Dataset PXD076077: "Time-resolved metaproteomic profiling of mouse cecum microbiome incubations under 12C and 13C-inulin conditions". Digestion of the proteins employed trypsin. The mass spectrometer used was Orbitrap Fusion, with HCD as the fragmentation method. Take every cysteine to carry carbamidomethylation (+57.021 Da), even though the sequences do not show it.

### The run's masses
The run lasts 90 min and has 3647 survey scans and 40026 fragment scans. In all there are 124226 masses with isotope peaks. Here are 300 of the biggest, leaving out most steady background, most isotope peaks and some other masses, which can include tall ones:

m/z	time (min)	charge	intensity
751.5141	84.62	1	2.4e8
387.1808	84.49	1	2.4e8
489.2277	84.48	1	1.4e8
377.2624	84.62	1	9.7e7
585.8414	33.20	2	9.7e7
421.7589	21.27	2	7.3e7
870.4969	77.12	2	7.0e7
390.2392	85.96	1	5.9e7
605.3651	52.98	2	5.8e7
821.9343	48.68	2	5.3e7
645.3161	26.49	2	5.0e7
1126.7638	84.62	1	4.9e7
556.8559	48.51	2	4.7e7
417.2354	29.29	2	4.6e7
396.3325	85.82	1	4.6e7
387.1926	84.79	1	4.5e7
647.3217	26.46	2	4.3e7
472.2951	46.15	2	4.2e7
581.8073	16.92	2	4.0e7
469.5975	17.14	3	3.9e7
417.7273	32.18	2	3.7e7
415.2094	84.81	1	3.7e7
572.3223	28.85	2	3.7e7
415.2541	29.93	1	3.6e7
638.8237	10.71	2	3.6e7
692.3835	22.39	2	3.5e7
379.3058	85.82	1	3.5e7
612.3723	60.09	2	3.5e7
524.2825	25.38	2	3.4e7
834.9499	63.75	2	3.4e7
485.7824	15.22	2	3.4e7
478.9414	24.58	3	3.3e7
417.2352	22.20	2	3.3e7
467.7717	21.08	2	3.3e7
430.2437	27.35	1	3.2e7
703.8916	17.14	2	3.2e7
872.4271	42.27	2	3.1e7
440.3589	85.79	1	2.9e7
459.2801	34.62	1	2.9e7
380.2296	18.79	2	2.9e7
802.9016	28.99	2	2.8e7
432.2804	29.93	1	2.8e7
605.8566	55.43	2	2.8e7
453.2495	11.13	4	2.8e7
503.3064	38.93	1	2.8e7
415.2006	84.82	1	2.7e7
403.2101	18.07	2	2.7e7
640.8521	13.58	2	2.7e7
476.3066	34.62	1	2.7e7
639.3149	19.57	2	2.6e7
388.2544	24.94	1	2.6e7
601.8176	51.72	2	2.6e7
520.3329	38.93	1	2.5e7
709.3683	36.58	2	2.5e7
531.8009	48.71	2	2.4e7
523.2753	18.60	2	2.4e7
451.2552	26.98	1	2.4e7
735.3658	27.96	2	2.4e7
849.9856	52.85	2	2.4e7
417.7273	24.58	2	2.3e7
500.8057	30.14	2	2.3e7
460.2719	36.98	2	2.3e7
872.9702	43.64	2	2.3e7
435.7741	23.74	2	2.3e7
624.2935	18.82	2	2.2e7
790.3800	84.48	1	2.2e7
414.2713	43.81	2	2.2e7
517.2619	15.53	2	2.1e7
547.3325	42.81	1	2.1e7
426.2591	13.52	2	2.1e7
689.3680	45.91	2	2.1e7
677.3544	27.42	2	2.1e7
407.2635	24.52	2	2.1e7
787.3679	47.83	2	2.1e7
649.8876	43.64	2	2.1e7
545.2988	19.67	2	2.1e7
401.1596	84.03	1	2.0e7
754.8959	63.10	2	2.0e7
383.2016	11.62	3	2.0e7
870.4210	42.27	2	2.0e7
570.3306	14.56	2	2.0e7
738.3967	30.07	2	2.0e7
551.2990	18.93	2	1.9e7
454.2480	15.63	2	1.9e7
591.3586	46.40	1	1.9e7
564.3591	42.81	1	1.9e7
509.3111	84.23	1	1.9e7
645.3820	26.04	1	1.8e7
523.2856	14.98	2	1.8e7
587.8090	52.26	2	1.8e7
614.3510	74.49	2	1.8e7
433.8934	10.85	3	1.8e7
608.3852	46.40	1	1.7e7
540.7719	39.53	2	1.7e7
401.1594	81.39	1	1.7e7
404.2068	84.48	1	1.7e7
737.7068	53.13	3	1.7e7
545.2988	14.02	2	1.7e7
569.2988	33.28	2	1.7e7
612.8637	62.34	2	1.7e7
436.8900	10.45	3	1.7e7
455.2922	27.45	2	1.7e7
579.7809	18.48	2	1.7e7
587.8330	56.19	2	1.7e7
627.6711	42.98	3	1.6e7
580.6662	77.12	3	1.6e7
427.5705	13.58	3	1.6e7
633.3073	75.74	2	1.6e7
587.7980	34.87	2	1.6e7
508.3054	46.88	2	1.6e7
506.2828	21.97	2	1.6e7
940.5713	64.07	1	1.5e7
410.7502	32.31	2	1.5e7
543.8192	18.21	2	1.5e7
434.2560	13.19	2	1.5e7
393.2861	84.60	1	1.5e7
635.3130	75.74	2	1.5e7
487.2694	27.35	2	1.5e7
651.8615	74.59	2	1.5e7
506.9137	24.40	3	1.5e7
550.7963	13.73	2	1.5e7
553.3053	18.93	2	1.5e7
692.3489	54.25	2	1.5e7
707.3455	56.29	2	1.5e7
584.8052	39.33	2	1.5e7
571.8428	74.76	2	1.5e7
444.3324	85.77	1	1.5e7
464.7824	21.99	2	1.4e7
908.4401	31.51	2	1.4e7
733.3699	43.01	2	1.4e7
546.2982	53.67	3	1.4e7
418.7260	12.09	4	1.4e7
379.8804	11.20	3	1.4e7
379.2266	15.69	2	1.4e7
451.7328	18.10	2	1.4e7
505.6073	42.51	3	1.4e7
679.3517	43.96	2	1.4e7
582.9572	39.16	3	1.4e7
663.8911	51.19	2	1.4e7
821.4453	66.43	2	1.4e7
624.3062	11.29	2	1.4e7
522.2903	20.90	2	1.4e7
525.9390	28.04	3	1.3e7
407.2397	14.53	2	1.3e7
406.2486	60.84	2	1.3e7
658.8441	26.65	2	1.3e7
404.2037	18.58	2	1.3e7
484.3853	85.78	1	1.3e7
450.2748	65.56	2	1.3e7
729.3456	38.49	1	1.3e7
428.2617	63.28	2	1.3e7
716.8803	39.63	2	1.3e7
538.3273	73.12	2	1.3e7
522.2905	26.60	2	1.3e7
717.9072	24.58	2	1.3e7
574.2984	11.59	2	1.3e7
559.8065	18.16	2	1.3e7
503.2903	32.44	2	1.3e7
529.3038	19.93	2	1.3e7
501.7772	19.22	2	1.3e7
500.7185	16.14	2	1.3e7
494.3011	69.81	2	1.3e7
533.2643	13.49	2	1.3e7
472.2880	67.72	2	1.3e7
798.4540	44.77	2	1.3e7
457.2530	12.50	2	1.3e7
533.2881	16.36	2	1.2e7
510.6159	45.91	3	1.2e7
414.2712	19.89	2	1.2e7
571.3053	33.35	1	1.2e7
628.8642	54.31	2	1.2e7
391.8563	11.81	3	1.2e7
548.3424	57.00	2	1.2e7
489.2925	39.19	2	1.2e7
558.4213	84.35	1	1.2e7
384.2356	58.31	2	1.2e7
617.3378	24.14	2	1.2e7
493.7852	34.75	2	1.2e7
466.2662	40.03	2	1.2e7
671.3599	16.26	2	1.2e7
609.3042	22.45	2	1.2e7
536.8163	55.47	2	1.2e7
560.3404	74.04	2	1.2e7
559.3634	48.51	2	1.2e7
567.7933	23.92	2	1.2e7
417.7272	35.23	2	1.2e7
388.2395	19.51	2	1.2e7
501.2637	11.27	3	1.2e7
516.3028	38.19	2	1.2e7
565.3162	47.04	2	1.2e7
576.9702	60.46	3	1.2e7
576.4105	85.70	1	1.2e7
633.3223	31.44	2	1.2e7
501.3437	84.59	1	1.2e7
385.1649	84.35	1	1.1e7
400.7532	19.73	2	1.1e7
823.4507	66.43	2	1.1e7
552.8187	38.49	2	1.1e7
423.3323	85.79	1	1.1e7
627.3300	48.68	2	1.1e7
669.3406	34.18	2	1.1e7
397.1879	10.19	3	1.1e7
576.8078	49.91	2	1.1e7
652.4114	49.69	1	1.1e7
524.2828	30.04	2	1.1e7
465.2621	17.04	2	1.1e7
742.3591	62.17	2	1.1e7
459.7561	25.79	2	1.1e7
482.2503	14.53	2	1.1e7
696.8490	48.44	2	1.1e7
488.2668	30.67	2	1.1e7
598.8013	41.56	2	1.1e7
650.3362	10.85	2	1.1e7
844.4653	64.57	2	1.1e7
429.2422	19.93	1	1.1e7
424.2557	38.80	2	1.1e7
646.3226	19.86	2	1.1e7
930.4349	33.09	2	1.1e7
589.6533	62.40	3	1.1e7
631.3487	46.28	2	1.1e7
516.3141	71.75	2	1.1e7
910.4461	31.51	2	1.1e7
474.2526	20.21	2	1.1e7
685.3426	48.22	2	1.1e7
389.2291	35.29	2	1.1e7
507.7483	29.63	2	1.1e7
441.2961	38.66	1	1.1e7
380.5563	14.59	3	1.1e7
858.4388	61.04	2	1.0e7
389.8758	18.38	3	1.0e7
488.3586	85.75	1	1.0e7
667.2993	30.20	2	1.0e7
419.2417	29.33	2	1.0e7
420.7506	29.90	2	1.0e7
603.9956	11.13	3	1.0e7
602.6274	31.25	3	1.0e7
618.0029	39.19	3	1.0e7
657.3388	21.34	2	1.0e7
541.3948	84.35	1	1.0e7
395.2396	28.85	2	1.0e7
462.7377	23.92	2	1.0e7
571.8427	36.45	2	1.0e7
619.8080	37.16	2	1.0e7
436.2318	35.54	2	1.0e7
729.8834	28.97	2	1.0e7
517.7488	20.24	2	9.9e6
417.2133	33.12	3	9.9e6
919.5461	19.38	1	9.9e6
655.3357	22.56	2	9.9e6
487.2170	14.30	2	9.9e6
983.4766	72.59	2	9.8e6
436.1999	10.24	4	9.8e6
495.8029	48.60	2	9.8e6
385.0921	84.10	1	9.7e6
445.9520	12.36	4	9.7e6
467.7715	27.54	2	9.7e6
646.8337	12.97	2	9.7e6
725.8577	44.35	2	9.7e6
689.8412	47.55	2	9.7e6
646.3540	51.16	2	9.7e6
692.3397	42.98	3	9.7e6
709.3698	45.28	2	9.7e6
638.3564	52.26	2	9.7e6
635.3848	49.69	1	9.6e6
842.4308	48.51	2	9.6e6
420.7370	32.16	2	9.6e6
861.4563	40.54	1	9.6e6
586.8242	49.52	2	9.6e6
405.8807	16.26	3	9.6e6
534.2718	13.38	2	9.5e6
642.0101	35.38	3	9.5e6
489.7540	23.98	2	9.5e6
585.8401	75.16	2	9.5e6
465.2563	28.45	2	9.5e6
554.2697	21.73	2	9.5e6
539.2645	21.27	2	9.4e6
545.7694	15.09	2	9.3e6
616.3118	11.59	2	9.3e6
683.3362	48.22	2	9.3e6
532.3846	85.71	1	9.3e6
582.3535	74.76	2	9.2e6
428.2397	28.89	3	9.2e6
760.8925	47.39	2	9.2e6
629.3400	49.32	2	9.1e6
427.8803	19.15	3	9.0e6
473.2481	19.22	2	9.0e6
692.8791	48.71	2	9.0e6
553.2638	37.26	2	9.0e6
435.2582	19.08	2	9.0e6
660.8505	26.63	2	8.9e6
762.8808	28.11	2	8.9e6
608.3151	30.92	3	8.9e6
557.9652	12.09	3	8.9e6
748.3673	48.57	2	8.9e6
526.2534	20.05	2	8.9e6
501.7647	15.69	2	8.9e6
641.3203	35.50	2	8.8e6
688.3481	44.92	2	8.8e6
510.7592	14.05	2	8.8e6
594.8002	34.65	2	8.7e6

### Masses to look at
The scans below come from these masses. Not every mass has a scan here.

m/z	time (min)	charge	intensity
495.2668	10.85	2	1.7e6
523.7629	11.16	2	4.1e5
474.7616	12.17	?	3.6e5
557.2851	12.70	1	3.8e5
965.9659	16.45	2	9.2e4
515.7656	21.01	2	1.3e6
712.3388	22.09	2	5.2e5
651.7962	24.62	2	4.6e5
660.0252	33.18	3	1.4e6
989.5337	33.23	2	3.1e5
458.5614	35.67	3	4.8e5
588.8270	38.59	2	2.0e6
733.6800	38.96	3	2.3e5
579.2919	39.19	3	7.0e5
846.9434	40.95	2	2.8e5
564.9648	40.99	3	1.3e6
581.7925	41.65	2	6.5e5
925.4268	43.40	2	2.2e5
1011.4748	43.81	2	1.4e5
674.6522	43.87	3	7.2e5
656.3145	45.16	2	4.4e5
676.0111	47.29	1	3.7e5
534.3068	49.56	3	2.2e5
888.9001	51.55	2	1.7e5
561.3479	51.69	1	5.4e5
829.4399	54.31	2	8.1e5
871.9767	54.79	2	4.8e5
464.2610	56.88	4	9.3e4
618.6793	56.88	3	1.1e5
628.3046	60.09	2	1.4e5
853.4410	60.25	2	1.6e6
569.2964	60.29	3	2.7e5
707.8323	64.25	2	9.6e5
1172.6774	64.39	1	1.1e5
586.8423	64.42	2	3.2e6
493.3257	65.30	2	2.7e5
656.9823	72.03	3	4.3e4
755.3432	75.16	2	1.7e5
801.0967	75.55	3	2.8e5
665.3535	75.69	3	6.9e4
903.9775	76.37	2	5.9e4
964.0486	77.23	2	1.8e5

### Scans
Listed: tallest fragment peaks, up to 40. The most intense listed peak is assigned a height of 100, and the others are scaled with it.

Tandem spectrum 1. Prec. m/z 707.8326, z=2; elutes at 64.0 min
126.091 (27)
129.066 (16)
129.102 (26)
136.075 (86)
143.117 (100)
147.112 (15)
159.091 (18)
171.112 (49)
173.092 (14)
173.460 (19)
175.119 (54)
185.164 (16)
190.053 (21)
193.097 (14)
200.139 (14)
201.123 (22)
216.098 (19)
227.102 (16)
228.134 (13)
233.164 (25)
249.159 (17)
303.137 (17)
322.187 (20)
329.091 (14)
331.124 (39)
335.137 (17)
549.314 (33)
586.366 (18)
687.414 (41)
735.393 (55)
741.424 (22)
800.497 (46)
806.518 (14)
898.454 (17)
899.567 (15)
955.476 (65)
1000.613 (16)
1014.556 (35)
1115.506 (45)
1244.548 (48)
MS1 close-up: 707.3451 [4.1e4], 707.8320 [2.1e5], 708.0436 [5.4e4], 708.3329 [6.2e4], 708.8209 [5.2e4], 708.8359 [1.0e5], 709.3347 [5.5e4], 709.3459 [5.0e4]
What it could be:
1. AVECGYWNLFR - 99%
Ion assignments: 136.075 -> Y immonium | 143.117 -> a2 | 159.091 -> W immonium | 171.112 -> b2 | 175.119 -> y1 | 200.139 -> internal NL-CO | 228.134 -> internal NL | 322.187 -> y2 | 549.314 -> y4 | 735.393 -> y5 | 898.454 -> y6 | 955.476 -> y7 | 1115.506 -> y8 | 1244.548 -> y9

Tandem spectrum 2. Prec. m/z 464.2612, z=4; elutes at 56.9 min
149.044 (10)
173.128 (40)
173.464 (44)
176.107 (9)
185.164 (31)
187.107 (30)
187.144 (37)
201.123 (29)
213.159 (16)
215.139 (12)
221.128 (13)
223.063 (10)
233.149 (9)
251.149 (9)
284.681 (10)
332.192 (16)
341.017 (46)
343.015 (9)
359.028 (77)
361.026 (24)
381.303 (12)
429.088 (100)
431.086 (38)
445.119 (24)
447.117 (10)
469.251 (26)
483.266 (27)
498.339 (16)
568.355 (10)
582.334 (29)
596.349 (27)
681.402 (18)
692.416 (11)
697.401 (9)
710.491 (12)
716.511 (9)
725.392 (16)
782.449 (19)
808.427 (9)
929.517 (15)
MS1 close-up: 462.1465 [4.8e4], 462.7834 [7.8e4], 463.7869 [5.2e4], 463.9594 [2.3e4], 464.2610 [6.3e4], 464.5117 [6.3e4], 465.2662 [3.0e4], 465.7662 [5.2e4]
What it could be:
1. TGRPALETVFTVLHAGGK - 99%
Ion assignments: 187.107 -> y2-NH3 | 332.192 -> y4 | 469.251 -> y5 | 483.266 -> b5 | 568.355 -> a6 | 582.334 -> y6 | 596.349 -> b6 | 681.402 -> y7 | 697.401 -> a7 | 725.392 -> b7 | 782.449 -> y8 | 808.427 -> b8-H2O | 929.517 -> y9

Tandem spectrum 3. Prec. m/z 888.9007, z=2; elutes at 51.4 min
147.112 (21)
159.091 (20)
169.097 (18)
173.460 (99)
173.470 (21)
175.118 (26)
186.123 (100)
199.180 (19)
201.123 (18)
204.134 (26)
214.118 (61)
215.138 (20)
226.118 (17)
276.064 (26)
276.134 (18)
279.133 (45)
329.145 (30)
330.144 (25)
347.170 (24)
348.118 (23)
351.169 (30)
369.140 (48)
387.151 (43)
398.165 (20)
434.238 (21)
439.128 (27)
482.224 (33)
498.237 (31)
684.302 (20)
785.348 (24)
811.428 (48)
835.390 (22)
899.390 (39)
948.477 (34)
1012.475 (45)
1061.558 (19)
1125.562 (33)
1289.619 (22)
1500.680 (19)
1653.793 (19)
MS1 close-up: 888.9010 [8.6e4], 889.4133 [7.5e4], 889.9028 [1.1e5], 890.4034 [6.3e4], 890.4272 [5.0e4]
What it could be: unassigned

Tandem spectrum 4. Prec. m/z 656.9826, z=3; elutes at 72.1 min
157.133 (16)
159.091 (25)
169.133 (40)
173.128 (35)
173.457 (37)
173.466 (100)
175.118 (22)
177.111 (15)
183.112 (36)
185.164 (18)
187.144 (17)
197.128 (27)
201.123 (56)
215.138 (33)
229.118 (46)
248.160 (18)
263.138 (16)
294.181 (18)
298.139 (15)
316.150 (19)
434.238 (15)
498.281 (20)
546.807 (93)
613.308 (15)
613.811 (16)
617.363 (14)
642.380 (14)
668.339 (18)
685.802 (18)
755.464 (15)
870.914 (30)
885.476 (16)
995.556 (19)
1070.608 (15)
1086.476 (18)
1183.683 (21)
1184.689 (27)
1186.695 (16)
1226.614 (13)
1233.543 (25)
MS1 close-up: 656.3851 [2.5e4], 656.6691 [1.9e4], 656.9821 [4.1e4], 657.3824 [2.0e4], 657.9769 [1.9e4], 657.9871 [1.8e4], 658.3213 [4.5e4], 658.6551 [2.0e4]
What it could be:
1. LDSLLGHFSDSEFSWTK - 99%
Ion assignments: 159.091 -> W immonium | 201.123 -> a2 | 229.118 -> b2 | 248.160 -> y2 | 298.139 -> b3-H2O | 316.150 -> b3 | 434.238 -> y3 | 668.339 -> y5 | 685.802 -> y11 2+ | 870.914 -> y15 2+ | 1086.476 -> y9 | 1233.543 -> y10

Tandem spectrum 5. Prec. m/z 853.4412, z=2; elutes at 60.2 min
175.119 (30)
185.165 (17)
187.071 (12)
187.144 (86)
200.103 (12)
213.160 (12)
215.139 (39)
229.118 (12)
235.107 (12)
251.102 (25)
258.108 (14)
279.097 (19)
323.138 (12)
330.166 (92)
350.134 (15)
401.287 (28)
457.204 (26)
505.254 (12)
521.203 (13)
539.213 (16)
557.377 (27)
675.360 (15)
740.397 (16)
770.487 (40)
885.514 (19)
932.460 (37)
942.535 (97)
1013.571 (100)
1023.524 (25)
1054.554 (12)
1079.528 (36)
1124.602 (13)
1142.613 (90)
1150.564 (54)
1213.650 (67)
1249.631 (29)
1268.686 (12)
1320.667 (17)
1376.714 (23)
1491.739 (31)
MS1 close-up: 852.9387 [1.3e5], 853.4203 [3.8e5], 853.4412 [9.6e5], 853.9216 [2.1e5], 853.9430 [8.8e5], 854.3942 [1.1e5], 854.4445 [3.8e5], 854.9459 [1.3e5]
What it could be:
1. TLDYAEAGDNVGVLLR - 99%
Ion assignments: 175.119 -> y1 | 185.165 -> internal VL-CO | 187.144 -> a2 | 213.160 -> internal VL | 215.139 -> b2 | 229.118 -> internal LD | 235.107 -> internal YA | 251.102 -> internal DY-CO | 258.108 -> internal EAG | 279.097 -> internal DY | 330.166 -> b3 | 350.134 -> internal DYA | 401.287 -> y3 | 557.377 -> y5 | 770.487 -> y7 | 885.514 -> y8 | 942.535 -> y9 | 1013.571 -> y10 | 1124.602 -> y11-H2O | 1142.613 -> y11 | 1213.650 -> y12 | 1376.714 -> y13 | 1491.739 -> y14

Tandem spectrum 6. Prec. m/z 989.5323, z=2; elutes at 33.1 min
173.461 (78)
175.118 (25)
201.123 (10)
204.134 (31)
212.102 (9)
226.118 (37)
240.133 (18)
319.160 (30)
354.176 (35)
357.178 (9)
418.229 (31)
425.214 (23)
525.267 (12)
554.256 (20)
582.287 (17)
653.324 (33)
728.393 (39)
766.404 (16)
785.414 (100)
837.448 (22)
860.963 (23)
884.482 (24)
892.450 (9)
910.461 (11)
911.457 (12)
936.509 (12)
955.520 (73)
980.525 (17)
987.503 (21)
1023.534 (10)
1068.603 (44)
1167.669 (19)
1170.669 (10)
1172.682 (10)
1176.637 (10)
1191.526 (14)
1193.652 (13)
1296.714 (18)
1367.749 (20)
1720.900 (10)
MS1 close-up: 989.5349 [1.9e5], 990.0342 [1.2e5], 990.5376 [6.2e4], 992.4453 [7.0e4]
What it could be:
1. EKPQQAEVIAVGPGGVVDGK - 99%
Ion assignments: 204.134 -> y2 | 212.102 -> internal GPG | 226.118 -> internal PQ | 240.133 -> b2-H2O | 319.160 -> y3 | 354.176 -> internal PQQ | 418.229 -> y4 | 425.214 -> internal PQQA | 525.267 -> internal PGGVVD | 554.256 -> internal PQQAE | 653.324 -> internal PQQAEV | 728.393 -> y8 | 785.414 -> y9 | 860.963 -> y18 2+ | 884.482 -> y10 | 892.450 -> b8-H2O | 910.461 -> b8 | 911.457 -> b8 isotope | 955.520 -> y11 | 980.525 -> precursor-H2O 2+ | 1068.603 -> y12 | 1167.669 -> y13 | 1193.652 -> b11 | 1296.714 -> y14 | 1367.749 -> y15

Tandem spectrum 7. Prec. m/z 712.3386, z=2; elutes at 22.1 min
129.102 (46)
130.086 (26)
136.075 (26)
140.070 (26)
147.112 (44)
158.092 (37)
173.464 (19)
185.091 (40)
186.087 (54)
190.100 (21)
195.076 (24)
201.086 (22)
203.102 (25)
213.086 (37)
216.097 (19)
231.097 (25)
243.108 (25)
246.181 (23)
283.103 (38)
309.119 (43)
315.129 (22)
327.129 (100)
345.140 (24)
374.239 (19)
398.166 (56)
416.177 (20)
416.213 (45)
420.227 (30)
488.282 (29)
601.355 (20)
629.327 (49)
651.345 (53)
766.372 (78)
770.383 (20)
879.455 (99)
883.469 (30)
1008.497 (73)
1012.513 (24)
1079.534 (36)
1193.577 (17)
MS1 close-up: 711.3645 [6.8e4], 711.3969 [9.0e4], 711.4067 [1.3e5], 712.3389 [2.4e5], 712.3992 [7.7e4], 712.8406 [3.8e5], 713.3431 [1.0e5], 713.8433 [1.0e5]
What it could be:
1. ETNAELDYNQVK - 99%
Ion assignments: 129.102 -> y1-H2O | 130.086 -> y1-NH3 | 136.075 -> Y immonium | 147.112 -> y1 | 158.092 -> internal NA-CO | 186.087 -> internal NA | 201.086 -> internal AE | 203.102 -> a2 | 213.086 -> b2-H2O | 216.097 -> internal TN | 231.097 -> b2 | 243.108 -> internal NQ | 246.181 -> y2 | 315.129 -> internal NAE | 327.129 -> b3-H2O | 345.140 -> b3 | 374.239 -> y3 | 398.166 -> b4-H2O | 416.177 -> b4 | 488.282 -> y4 | 651.345 -> y5 | 766.372 -> y6 | 879.455 -> y7 | 1008.497 -> y8 | 1079.534 -> y9 | 1193.577 -> y10

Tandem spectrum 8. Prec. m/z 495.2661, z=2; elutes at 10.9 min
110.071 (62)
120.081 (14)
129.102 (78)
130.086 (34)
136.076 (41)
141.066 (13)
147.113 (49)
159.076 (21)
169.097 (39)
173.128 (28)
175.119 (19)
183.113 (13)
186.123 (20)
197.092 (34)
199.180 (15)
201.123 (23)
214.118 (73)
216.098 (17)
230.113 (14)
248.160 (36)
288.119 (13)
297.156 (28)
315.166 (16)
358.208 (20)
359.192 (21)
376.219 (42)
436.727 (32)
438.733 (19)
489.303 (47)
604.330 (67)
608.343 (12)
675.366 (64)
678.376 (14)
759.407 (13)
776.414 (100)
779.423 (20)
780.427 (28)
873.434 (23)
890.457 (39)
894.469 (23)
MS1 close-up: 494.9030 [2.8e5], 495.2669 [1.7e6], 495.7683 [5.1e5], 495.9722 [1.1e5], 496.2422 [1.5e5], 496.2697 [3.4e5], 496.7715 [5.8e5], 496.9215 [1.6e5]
What it could be:
1. VNTADIQTK - 99%
Ion assignments: 129.102 -> y1-H2O | 130.086 -> y1-NH3 | 147.113 -> y1 | 186.123 -> a2 | 197.092 -> b2-NH3 | 214.118 -> b2 | 216.098 -> internal NT | 230.113 -> internal QT | 248.160 -> y2 | 288.119 -> internal TAD | 297.156 -> b3-H2O | 315.166 -> b3 | 358.208 -> y3-H2O | 359.192 -> y3-NH3 | 376.219 -> y3 | 436.727 -> y8-H2O 2+ | 489.303 -> y4 | 604.330 -> y5 | 675.366 -> y6 | 776.414 -> y7 | 873.434 -> y8-NH3 | 890.457 -> y8

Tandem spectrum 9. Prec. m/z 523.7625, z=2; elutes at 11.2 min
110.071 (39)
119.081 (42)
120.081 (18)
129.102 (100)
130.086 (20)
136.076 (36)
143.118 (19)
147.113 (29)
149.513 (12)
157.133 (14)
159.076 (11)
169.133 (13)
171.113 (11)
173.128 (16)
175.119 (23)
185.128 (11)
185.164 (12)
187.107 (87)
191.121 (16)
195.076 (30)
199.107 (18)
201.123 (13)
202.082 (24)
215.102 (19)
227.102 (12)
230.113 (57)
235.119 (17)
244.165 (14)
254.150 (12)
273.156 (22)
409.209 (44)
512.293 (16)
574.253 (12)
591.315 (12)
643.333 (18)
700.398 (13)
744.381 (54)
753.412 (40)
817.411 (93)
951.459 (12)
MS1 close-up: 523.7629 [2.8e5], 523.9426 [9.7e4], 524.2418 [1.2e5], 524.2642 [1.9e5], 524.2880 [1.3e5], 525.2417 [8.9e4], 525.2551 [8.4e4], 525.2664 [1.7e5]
What it could be:
1. TQPESLM[Oxidation]PK - 98%
Ion assignments: 129.102 -> y1-H2O | 130.086 -> y1-NH3 | 147.113 -> y1 | 230.113 -> b2 | 244.165 -> y2 | 409.209 -> y7 2+ | 574.253 -> internal PESLM[Oxidation] | 591.315 -> y5 | 753.412 -> y7-CH4SO | 817.411 -> y7
Probably co-isolated: SGGVTMSHLR [z=2] - 175.119 -> y1 | 202.082 -> b3 | 512.293 -> y4 | 643.333 -> y5 | 744.381 -> y6

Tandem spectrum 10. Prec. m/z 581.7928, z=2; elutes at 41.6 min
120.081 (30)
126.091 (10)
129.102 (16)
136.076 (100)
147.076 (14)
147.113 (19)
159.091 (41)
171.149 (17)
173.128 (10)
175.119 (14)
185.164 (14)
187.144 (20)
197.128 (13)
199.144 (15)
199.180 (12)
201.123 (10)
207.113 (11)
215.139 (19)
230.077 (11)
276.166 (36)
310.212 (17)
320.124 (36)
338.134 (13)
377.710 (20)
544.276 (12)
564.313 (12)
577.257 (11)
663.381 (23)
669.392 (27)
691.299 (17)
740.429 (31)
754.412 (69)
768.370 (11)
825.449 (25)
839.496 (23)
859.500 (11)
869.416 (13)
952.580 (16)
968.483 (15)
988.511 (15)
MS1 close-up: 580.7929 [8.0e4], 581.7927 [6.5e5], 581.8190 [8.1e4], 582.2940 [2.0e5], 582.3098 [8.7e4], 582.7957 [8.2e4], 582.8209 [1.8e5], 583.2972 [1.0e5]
What it could be:
1. SSYAPISFYK - 99%
Ion assignments: 120.081 -> F immonium | 129.102 -> y1-H2O | 136.076 -> Y immonium | 147.076 -> a2 | 147.113 -> y1 | 173.128 -> internal IS-CO | 201.123 -> internal IS | 320.124 -> b3-H2O | 338.134 -> b3 | 377.710 -> y6 2+ | 544.276 -> y4 | 754.412 -> y6 | 825.449 -> y7 | 988.511 -> y8

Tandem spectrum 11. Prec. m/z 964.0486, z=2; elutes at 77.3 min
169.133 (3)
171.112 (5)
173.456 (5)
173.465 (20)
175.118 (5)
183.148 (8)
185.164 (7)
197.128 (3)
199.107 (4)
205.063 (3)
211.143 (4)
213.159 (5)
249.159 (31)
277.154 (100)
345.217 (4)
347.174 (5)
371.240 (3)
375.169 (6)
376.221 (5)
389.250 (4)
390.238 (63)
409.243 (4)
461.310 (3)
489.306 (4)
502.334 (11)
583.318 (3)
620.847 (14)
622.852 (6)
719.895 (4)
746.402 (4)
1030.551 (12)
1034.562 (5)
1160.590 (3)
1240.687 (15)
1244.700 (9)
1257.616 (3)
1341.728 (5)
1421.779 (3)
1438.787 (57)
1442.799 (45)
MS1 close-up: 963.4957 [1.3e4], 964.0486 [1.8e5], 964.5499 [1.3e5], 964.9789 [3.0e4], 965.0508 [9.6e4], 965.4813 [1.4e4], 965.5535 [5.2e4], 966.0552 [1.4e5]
What it could be:
1. LYLVPTPIGNLEDITLR - 98%
Ion assignments: 169.133 -> internal VP-CO | 171.112 -> internal IG | 175.118 -> y1 | 183.148 -> internal PI-CO | 185.164 -> internal LV-CO | 197.128 -> internal VP | 199.107 -> internal PT | 211.143 -> internal PI | 213.159 -> internal LV | 249.159 -> a2 | 277.154 -> b2 | 371.240 -> y3-H2O | 376.221 -> internal YLV | 389.250 -> y3 | 390.238 -> b3 | 409.243 -> internal PTPI | 461.310 -> a4 | 489.306 -> b4 | 502.334 -> y4 | 620.847 -> y11 2+ | 719.895 -> y13 2+ | 746.402 -> y6 | 1030.551 -> y9 | 1240.687 -> y11 | 1341.728 -> y12 | 1438.787 -> y13

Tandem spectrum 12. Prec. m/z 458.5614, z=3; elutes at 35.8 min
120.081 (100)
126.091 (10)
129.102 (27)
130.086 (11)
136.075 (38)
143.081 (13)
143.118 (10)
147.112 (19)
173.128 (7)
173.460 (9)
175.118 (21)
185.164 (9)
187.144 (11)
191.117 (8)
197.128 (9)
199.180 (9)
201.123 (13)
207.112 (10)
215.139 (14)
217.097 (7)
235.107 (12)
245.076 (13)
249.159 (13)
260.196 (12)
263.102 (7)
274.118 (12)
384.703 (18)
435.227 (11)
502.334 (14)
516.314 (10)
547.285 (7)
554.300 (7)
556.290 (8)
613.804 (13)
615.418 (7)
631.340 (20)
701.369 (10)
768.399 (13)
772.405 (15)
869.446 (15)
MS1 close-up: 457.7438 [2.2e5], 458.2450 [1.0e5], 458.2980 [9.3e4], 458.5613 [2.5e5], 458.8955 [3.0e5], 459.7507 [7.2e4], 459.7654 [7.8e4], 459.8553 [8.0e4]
What it could be:
1. FDELTHDLVER - 99%
Ion assignments: 120.081 -> F immonium | 175.118 -> y1 | 187.144 -> internal LT-CO | 197.128 -> internal LT-H2O | 215.139 -> internal LT | 235.107 -> a2 | 245.076 -> internal DE | 263.102 -> b2 | 384.703 -> y6 2+ | 435.227 -> y7 2+ | 516.314 -> y4 | 547.285 -> y9-H2O 2+ | 556.290 -> y9 2+ | 613.804 -> y10 2+ | 631.340 -> y5 | 768.399 -> y6 | 869.446 -> y7

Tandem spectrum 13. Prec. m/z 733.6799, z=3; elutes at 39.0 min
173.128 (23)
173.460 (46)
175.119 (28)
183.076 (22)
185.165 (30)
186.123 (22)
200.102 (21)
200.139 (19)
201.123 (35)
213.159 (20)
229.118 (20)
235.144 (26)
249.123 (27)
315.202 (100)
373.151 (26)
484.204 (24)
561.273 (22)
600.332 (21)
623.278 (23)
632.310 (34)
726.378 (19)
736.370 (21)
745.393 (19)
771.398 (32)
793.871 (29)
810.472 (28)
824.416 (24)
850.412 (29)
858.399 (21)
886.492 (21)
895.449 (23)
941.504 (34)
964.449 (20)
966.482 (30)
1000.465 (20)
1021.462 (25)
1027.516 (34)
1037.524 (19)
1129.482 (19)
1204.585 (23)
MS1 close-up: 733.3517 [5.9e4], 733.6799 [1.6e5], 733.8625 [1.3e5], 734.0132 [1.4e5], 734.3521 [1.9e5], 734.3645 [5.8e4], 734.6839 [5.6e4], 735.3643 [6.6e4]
What it could be:
1. AQGNEIGTSLVDDSKVDYCK - 90%
Ion assignments: 183.076 -> b2-NH3 | 200.102 -> b2 | 793.871 -> y14 2+ | 850.412 -> y15 2+ | 858.399 -> b9 | 1000.465 -> y18 2+ | 1129.482 -> y9

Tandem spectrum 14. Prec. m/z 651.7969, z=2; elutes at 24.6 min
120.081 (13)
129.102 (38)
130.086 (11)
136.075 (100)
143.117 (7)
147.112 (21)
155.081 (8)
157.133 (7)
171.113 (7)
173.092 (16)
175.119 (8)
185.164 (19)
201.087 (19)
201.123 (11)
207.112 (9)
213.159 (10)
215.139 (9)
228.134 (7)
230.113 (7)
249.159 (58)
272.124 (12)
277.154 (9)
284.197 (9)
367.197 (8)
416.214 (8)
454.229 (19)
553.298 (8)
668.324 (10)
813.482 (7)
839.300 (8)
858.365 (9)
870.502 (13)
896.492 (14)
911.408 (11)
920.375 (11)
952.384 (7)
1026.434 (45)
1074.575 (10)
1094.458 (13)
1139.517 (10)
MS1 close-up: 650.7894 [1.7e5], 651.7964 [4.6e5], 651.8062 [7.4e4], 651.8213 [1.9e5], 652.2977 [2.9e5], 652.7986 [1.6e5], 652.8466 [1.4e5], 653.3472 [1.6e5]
What it could be:
1. EAELCDYSSVK with an M+2 precursor - 40%
Ion assignments: 129.102 -> y1-H2O | 130.086 -> y1-NH3 | 136.075 -> Y immonium | 147.112 -> y1 | 173.092 -> a2 | 201.087 -> b2 | 858.365 -> y7

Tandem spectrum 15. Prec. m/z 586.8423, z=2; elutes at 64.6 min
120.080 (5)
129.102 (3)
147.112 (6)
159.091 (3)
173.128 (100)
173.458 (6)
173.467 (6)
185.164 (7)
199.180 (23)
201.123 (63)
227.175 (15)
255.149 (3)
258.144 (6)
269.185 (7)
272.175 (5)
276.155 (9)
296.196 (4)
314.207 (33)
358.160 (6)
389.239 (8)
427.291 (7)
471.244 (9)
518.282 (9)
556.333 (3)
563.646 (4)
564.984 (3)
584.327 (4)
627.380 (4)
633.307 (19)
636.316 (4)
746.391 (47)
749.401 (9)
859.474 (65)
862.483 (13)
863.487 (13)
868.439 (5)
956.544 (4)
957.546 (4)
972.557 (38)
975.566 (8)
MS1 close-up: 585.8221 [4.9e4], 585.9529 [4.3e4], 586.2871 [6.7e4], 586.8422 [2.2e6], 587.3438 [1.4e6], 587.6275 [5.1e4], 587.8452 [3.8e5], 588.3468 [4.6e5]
What it could be:
1. SLILLDEIEK - 99%
Ion assignments: 129.102 -> y1-H2O | 147.112 -> y1 | 173.128 -> a2 | 199.180 -> internal LI-CO | 201.123 -> b2 | 227.175 -> internal LI | 258.144 -> y2-H2O | 276.155 -> y2 | 296.196 -> b3-H2O | 314.207 -> b3 | 358.160 -> internal LDE | 389.239 -> y3 | 427.291 -> b4 | 471.244 -> internal LLDE | 518.282 -> y4 | 633.307 -> y5 | 746.391 -> y6 | 859.474 -> y7 | 972.557 -> y8

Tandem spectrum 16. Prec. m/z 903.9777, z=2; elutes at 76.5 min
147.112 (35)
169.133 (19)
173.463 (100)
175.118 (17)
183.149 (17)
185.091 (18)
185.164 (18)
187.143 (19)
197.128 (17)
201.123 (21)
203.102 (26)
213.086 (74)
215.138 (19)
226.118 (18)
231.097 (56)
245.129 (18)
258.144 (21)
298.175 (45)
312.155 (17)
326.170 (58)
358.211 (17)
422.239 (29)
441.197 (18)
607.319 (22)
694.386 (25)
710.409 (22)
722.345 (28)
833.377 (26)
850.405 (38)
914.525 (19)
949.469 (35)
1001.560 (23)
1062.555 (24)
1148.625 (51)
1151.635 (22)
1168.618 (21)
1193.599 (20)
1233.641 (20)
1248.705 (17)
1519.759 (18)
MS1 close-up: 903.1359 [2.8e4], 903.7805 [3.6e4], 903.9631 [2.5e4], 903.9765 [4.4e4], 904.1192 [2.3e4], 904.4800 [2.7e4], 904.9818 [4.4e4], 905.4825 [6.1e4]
What it could be:
1. TEISEVFSGDIAGAIGLK - 90%
Ion assignments: 147.112 -> y1 | 203.102 -> a2 | 213.086 -> b2-H2O | 231.097 -> b2 | 326.170 -> b3-H2O | 914.525 -> y10 | 1001.560 -> y11 | 1148.625 -> y12

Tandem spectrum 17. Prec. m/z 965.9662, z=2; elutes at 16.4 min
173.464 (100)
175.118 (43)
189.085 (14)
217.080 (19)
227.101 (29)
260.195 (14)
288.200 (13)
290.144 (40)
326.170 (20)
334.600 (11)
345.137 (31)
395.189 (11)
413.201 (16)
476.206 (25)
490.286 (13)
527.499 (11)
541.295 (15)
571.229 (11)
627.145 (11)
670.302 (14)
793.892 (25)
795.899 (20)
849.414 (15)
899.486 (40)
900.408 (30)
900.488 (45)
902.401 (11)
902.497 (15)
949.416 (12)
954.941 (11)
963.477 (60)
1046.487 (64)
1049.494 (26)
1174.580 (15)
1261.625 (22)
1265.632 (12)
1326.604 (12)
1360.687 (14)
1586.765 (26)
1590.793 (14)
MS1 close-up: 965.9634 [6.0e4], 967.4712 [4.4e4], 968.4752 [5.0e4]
What it could be:
1. SEQPEVSKPASADDTEIK - 99%
Ion assignments: 189.085 -> a2 | 217.080 -> b2 | 260.195 -> y2 | 326.170 -> internal PEV | 345.137 -> b3 | 413.201 -> internal PEVS | 490.286 -> y4 | 541.295 -> internal PEVSK | 571.229 -> b5 | 670.302 -> b6 | 793.892 -> y15 2+ | 849.414 -> y16-NH3 2+ | 1046.487 -> y10 | 1174.580 -> y11 | 1261.625 -> y12 | 1326.604 -> b13 | 1360.687 -> y13 | 1586.765 -> y15

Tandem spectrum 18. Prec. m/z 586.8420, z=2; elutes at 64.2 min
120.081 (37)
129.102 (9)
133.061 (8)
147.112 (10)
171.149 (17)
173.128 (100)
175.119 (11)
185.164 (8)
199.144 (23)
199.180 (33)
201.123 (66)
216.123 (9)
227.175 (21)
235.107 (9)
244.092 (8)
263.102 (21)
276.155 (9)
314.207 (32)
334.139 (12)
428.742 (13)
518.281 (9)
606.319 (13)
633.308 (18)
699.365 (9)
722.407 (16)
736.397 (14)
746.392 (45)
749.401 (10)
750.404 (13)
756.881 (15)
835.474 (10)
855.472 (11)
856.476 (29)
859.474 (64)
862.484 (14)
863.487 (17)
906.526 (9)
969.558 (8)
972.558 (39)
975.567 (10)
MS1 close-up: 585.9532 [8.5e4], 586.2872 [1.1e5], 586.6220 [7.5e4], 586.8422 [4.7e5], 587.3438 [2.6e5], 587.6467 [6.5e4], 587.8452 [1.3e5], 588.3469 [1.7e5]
Same precursor as scan 15 and at about the same time. Recurring here: scan 15's b3, y1, y2, y4, y5, y6, y7 and y8.
What it could be:
1. SLILLDEIEK - 99%
Ion assignments: 129.102 -> y1-H2O | 147.112 -> y1 | 173.128 -> a2 | 199.180 -> internal LI-CO | 201.123 -> b2 | 227.175 -> internal LI | 276.155 -> y2 | 314.207 -> b3 | 518.281 -> y4 | 633.308 -> y5 | 746.392 -> y6 | 859.474 -> y7 | 972.558 -> y8

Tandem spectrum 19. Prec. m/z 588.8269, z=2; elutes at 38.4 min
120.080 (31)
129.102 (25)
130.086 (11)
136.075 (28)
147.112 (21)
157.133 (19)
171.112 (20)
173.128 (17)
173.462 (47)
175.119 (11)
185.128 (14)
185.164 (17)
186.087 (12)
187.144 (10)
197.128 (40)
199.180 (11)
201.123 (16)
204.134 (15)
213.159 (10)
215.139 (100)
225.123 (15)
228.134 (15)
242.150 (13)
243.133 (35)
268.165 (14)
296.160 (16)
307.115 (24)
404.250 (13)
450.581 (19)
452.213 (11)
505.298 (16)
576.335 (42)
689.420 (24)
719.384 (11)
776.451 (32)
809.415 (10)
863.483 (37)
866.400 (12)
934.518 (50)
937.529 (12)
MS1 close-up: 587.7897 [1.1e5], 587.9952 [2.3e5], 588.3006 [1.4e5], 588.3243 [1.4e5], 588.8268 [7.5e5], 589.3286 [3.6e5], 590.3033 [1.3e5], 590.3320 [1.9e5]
What it could be:
1. ELASSIATSLGK - 99%
Ion assignments: 129.102 -> y1-H2O | 130.086 -> y1-NH3 | 147.112 -> y1 | 157.133 -> internal LA-CO | 171.112 -> internal LG | 173.128 -> internal SI-CO | 185.128 -> internal LA | 201.123 -> internal SI | 204.134 -> y2 | 215.139 -> a2 | 225.123 -> b2-H2O | 243.133 -> b2 | 296.160 -> b3-H2O | 404.250 -> y4 | 505.298 -> y5 | 576.335 -> y6 | 689.420 -> y7 | 776.451 -> y8 | 863.483 -> y9 | 934.518 -> y10

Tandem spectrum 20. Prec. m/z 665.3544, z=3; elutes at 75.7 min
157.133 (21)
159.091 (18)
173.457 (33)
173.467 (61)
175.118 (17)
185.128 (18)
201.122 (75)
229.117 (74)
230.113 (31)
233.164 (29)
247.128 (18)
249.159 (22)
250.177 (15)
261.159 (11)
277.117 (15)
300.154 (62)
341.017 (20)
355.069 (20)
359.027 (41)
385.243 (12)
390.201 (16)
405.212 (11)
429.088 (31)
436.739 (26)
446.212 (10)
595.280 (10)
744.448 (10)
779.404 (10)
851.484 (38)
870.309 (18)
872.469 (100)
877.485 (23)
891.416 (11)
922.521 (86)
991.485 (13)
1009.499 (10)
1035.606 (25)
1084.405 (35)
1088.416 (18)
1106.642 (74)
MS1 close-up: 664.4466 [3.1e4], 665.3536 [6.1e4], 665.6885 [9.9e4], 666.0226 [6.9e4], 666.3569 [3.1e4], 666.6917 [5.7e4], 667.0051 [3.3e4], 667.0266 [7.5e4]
What it could be:
1. YLQFIENTLPEELSGIK - 60%
Ion assignments: 249.159 -> a2 | 405.212 -> b3 | 436.739 -> y8 2+ | 872.469 -> y8 | 891.416 -> b7-NH3 | 991.485 -> b8-H2O | 1009.499 -> b8

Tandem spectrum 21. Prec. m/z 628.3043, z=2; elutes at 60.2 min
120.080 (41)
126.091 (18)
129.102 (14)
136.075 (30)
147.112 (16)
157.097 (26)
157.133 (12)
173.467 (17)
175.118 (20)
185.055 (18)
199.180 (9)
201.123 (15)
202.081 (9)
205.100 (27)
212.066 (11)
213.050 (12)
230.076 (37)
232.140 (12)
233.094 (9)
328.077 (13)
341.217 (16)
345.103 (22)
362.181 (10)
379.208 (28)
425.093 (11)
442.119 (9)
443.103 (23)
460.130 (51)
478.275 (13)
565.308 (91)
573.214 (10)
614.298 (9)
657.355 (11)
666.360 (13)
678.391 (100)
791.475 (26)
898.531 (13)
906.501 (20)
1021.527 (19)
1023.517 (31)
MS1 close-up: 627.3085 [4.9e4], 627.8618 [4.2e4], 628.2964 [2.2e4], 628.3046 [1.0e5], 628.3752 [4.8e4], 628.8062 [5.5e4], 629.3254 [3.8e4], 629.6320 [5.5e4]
What it could be:
1. TMEEVWGYLK - 50%
Ion assignments: 129.102 -> y1-H2O | 136.075 -> Y immonium | 147.112 -> y1 | 205.100 -> a2 | 233.094 -> b2 | 666.360 -> y5 | 1023.517 -> y8

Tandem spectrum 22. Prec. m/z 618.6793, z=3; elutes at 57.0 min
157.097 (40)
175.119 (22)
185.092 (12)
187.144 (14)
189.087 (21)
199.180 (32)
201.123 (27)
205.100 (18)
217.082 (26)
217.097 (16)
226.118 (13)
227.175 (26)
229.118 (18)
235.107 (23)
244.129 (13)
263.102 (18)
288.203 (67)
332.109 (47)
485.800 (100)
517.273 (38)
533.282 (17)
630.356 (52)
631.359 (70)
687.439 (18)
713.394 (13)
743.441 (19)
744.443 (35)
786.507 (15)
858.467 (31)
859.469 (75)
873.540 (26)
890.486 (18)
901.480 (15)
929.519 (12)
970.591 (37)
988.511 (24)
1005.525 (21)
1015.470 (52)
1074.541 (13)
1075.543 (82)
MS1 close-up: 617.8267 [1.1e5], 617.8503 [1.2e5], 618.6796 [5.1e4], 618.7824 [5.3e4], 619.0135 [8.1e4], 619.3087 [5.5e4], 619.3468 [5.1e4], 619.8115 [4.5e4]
What it could be:
1. TGRPALETVFTVLHAGGK - 60%
Ion assignments: 244.129 -> y3-NH3 | 713.394 -> y14-NH3 2+ | 929.519 -> y9

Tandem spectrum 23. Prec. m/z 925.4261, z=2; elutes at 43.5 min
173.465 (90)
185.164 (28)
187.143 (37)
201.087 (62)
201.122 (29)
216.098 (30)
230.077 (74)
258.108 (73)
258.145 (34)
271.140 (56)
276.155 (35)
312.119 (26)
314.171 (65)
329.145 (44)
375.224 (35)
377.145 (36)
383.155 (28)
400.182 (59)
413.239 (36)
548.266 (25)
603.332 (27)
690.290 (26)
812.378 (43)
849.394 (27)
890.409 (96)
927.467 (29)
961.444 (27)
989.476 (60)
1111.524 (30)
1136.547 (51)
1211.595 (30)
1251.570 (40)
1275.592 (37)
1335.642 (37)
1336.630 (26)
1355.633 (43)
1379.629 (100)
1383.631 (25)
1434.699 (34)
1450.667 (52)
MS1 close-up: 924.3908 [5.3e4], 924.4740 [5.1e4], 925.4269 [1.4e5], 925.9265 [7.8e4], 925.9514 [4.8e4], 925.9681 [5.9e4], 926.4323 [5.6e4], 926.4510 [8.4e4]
What it could be:
1. AAQEAGADFVGDDDLVEK - 99%
Ion assignments: 258.108 -> internal EAG | 258.145 -> y2-H2O | 271.140 -> b3 | 276.155 -> y2 | 329.145 -> internal AQE | 375.224 -> y3 | 383.155 -> b4-NH3 | 400.182 -> b4 | 603.332 -> y5 | 890.409 -> y8 | 989.476 -> y9 | 1136.547 -> y10 | 1251.570 -> y11 | 1379.629 -> y13 | 1450.667 -> y14

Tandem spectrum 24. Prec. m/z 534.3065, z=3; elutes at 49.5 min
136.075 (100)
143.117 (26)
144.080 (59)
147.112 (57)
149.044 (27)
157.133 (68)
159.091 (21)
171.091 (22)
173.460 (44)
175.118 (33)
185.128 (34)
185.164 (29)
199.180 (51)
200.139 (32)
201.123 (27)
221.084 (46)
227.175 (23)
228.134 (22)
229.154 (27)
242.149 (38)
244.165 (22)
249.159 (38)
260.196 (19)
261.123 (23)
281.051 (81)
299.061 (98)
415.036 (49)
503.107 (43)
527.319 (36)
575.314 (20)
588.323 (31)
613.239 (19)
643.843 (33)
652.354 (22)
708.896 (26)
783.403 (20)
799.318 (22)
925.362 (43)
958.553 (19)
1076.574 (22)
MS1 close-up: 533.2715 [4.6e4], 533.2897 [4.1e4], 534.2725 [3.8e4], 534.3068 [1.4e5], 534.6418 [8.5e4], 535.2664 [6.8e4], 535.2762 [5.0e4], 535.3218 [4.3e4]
What it could be:
1. ALLQVDADYRPVLK - 90%
Ion assignments: 136.075 -> Y immonium | 147.112 -> y1 | 157.133 -> a2 | 185.128 -> b2 | 260.196 -> y2 | 588.323 -> y10 2+ | 643.843 -> y11-NH3 2+ | 652.354 -> y11 2+ | 708.896 -> y12 2+ | 1076.574 -> y9

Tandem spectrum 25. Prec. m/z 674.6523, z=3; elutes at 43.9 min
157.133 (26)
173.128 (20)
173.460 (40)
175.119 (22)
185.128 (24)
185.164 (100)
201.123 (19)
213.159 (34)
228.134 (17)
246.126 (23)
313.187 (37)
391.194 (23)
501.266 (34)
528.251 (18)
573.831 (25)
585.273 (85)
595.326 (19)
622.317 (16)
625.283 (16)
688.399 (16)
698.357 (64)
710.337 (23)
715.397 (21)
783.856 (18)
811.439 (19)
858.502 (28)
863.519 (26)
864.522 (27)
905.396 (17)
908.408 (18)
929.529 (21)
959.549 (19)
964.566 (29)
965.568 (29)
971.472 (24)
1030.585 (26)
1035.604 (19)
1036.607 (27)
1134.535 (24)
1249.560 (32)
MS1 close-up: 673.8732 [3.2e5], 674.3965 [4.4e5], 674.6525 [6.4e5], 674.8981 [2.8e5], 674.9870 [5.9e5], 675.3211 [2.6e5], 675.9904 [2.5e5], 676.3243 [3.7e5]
What it could be:
1. VLNEM[Oxidation]GIDYCIIGHSER - 99%
Ion assignments: 175.119 -> y1 | 185.164 -> a2 | 213.159 -> b2 | 228.134 -> internal LN | 391.194 -> y3 | 528.251 -> y4 | 585.273 -> y5 | 625.283 -> y10 2+ | 698.357 -> y6 | 710.337 -> y12 2+ | 783.856 -> y13 2+ | 811.439 -> y7 | 905.396 -> y15 2+ | 971.472 -> y8 | 1134.535 -> y9 | 1249.560 -> y10

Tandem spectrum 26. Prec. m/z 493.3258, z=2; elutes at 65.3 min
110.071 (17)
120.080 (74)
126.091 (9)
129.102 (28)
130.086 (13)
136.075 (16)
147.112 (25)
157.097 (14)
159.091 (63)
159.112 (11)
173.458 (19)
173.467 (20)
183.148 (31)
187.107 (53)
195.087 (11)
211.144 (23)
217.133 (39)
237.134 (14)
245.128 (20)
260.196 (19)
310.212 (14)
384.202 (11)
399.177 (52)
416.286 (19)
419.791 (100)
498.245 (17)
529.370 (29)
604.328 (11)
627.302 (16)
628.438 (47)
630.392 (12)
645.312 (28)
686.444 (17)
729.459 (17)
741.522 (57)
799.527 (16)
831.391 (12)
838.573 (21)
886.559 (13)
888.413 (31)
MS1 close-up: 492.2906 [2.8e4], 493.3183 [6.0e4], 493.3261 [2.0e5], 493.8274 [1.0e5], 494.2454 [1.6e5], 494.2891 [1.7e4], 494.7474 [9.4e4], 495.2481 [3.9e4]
What it could be:
1. FPLVIGVLK - 99%
Ion assignments: 120.080 -> F immonium | 129.102 -> y1-H2O | 130.086 -> y1-NH3 | 147.112 -> y1 | 157.097 -> internal GV | 183.148 -> internal PL-CO | 211.144 -> internal PL | 217.133 -> a2 | 245.128 -> b2 | 260.196 -> y2 | 310.212 -> internal PLV | 416.286 -> y4 | 419.791 -> y8 2+ | 529.370 -> y5 | 628.438 -> y6 | 741.522 -> y7 | 838.573 -> y8

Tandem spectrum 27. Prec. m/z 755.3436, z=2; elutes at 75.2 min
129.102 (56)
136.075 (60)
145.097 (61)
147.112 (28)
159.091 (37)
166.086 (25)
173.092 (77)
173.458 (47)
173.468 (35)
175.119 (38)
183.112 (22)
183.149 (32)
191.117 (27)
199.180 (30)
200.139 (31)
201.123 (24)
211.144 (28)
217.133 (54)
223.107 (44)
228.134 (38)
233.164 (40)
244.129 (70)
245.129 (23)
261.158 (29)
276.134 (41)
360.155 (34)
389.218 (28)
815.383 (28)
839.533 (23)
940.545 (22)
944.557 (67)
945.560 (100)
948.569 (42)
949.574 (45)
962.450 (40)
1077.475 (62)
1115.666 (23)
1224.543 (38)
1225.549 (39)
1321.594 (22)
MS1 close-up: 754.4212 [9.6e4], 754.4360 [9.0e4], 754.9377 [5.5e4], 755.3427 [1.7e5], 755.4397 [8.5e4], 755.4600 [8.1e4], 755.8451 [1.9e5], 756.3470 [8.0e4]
What it could be:
1. TSPFDFYQYWR - 99%
Ion assignments: 136.075 -> Y immonium | 159.091 -> W immonium | 175.119 -> y1 | 360.155 -> internal PFD | 815.383 -> y5 | 962.450 -> y6 | 1077.475 -> y7 | 1224.543 -> y8 | 1225.549 -> y8 isotope | 1321.594 -> y9

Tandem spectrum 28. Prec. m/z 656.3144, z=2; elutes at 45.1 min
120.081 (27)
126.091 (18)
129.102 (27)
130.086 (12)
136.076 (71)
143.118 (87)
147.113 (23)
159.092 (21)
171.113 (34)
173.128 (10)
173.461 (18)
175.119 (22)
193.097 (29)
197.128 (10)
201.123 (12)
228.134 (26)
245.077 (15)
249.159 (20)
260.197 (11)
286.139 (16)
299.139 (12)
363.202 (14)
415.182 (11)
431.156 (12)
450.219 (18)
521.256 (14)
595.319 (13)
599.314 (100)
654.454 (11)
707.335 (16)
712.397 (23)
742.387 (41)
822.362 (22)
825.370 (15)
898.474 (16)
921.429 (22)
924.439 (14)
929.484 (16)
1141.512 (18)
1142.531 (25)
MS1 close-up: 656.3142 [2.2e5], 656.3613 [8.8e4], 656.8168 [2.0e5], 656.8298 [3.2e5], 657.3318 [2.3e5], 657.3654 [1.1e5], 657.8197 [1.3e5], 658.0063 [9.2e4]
What it could be:
1. GLGYVDWASTDK - 99%
Ion assignments: 129.102 -> y1-H2O | 130.086 -> y1-NH3 | 136.076 -> Y immonium | 143.118 -> a2 | 147.113 -> y1 | 159.092 -> W immonium | 171.113 -> b2 | 228.134 -> b3 | 450.219 -> y4 | 521.256 -> y5 | 707.335 -> y6 | 822.362 -> y7 | 921.429 -> y8 | 1141.512 -> y10

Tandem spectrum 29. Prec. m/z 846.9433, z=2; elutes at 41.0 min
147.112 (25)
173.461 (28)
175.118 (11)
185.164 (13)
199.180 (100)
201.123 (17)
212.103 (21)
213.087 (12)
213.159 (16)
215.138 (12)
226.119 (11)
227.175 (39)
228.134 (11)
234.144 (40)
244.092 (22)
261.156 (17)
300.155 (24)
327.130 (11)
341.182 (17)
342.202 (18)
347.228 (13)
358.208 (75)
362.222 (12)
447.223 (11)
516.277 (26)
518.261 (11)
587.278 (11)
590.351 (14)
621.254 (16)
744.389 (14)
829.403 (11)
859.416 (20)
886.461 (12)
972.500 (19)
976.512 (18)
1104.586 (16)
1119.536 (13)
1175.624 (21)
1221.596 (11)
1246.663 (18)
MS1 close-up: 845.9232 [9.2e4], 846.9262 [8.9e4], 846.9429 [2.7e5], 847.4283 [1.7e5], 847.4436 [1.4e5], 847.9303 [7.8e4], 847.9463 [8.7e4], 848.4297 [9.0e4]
What it could be:
1. ADIFAAGDKVDATAISK - 99%
Ion assignments: 147.112 -> y1 | 234.144 -> y2 | 244.092 -> internal AGD | 300.155 -> b3 | 347.228 -> y3 | 447.223 -> b4 | 518.261 -> b5 | 590.351 -> y6 | 1104.586 -> y11 | 1175.624 -> y12 | 1246.663 -> y13
Probably co-isolated: LIDQTM[Oxidation]IDLDGTPNK [z=2] - 227.175 -> b2 | 261.156 -> y2 | 342.202 -> b3 | 358.208 -> y3 | 516.277 -> y5 | 744.389 -> y7 | 859.416 -> y8 | 972.500 -> y9 | 1119.536 -> y10

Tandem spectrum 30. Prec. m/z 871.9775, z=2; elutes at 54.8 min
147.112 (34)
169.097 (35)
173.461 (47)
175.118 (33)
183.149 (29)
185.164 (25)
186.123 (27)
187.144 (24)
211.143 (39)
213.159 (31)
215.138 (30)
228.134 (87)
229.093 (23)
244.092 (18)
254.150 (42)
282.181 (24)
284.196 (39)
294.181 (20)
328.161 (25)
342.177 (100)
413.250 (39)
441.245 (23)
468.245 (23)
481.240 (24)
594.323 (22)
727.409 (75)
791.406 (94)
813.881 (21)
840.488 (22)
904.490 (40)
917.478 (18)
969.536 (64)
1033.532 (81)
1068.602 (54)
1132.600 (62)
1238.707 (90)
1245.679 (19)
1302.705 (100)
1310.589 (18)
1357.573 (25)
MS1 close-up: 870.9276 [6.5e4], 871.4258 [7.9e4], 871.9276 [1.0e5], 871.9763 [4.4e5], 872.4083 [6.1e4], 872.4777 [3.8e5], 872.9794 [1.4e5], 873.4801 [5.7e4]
What it could be:
1. INNVGLIEVPM[Oxidation]GTTLR - 90%
Ion assignments: 175.118 -> y1 | 228.134 -> b2 | 284.196 -> internal GLI | 328.161 -> internal NNV | 342.177 -> b3 | 413.250 -> a4 | 441.245 -> b4 | 481.240 -> b5-NH3 | 594.323 -> b6-NH3 | 727.409 -> y7-CH4SO | 791.406 -> y7 | 1068.602 -> y10-CH4SO | 1132.600 -> y10 | 1238.707 -> y12-CH4SO | 1245.679 -> y11 | 1302.705 -> y12

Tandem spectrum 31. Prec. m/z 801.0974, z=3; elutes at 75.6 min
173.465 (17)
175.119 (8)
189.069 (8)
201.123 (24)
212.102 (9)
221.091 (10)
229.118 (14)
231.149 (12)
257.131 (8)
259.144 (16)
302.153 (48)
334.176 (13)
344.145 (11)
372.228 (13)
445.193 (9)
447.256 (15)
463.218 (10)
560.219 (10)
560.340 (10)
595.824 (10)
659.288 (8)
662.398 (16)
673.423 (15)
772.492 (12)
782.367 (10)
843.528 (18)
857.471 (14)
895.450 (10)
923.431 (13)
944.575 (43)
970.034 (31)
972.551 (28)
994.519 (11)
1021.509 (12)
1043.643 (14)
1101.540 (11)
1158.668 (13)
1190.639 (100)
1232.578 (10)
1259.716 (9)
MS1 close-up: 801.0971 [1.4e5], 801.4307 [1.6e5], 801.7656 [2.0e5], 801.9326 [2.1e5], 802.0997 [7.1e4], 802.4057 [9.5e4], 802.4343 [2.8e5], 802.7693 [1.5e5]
What it could be:
1. YGIEPLVTLSHYETPLSLVNR - 60%
Ion assignments: 175.119 -> y1 | 221.091 -> b2 | 334.176 -> b3 | 463.218 -> b4 | 970.034 -> y17 2+

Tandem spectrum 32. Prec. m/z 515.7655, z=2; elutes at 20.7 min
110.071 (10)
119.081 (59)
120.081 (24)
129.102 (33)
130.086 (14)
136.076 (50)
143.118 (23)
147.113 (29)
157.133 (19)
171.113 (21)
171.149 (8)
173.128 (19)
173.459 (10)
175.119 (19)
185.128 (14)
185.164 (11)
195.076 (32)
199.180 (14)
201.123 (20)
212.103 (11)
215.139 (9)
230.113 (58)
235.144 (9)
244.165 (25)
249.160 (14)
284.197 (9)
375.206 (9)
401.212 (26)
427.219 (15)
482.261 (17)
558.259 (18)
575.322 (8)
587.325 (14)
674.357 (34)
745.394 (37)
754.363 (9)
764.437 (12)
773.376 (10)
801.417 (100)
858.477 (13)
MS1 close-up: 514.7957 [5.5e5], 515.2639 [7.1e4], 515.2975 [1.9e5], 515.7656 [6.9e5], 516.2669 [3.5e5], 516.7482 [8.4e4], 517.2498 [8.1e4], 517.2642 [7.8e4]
Relative to scan 9, the neutral mass is about 15.99 Da lighter. Recurring here: scan 9's b2, y1 and y2. Moved by the same mass, divided by the ion's charge: that scan's y5 to 575.322, y7 to 801.417, y7 2+ to 401.212.
What it could be:
1. TQPESLMPK - 98%
Ion assignments: 129.102 -> y1-H2O | 130.086 -> y1-NH3 | 147.113 -> y1 | 212.103 -> b2-H2O | 230.113 -> b2 | 244.165 -> y2 | 375.206 -> y3 | 401.212 -> y7 2+ | 427.219 -> internal PESL | 558.259 -> internal PESLM | 575.322 -> y5 | 801.417 -> y7

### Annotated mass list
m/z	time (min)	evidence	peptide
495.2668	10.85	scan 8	VNTADIQTK
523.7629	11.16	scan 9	TQPESLM[Oxidation]PK
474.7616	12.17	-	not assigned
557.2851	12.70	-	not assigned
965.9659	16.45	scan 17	SEQPEVSKPASADDTEIK
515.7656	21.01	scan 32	TQPESLMPK
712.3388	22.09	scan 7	ETNAELDYNQVK
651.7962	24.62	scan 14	EAELCDYSSVK with an M+2 precursor (only a guess)
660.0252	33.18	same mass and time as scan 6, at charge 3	EKPQQAEVIAVGPGGVVDGK
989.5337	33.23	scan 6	EKPQQAEVIAVGPGGVVDGK
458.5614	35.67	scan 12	FDELTHDLVER
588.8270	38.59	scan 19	ELASSIATSLGK
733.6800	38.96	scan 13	AQGNEIGTSLVDDSKVDYCK
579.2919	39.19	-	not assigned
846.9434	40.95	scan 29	ADIFAAGDKVDATAISK
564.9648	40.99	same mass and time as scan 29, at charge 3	ADIFAAGDKVDATAISK
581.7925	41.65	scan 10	SSYAPISFYK
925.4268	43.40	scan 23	AAQEAGADFVGDDDLVEK
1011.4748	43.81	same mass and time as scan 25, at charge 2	VLNEM[Oxidation]GIDYCIIGHSER
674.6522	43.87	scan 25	VLNEM[Oxidation]GIDYCIIGHSER
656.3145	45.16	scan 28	GLGYVDWASTDK
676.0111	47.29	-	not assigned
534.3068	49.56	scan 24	ALLQVDADYRPVLK
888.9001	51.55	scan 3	not assigned
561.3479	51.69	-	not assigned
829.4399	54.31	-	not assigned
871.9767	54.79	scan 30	INNVGLIEVPM[Oxidation]GTTLR
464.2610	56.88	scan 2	TGRPALETVFTVLHAGGK
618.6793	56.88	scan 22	TGRPALETVFTVLHAGGK (uncertain)
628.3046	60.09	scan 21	TMEEVWGYLK (only a guess)
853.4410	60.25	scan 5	TLDYAEAGDNVGVLLR
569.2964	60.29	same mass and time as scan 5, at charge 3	TLDYAEAGDNVGVLLR
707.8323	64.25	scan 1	AVECGYWNLFR
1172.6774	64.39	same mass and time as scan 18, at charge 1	SLILLDEIEK
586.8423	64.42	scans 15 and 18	SLILLDEIEK
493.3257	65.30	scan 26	FPLVIGVLK
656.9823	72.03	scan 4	LDSLLGHFSDSEFSWTK
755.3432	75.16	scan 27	TSPFDFYQYWR
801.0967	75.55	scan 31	YGIEPLVTLSHYETPLSLVNR (uncertain)
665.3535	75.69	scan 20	YLQFIENTLPEELSGIK (uncertain)
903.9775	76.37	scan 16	TEISEVFSGDIAGAIGLK
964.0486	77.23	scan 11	LYLVPTPIGNLEDITLR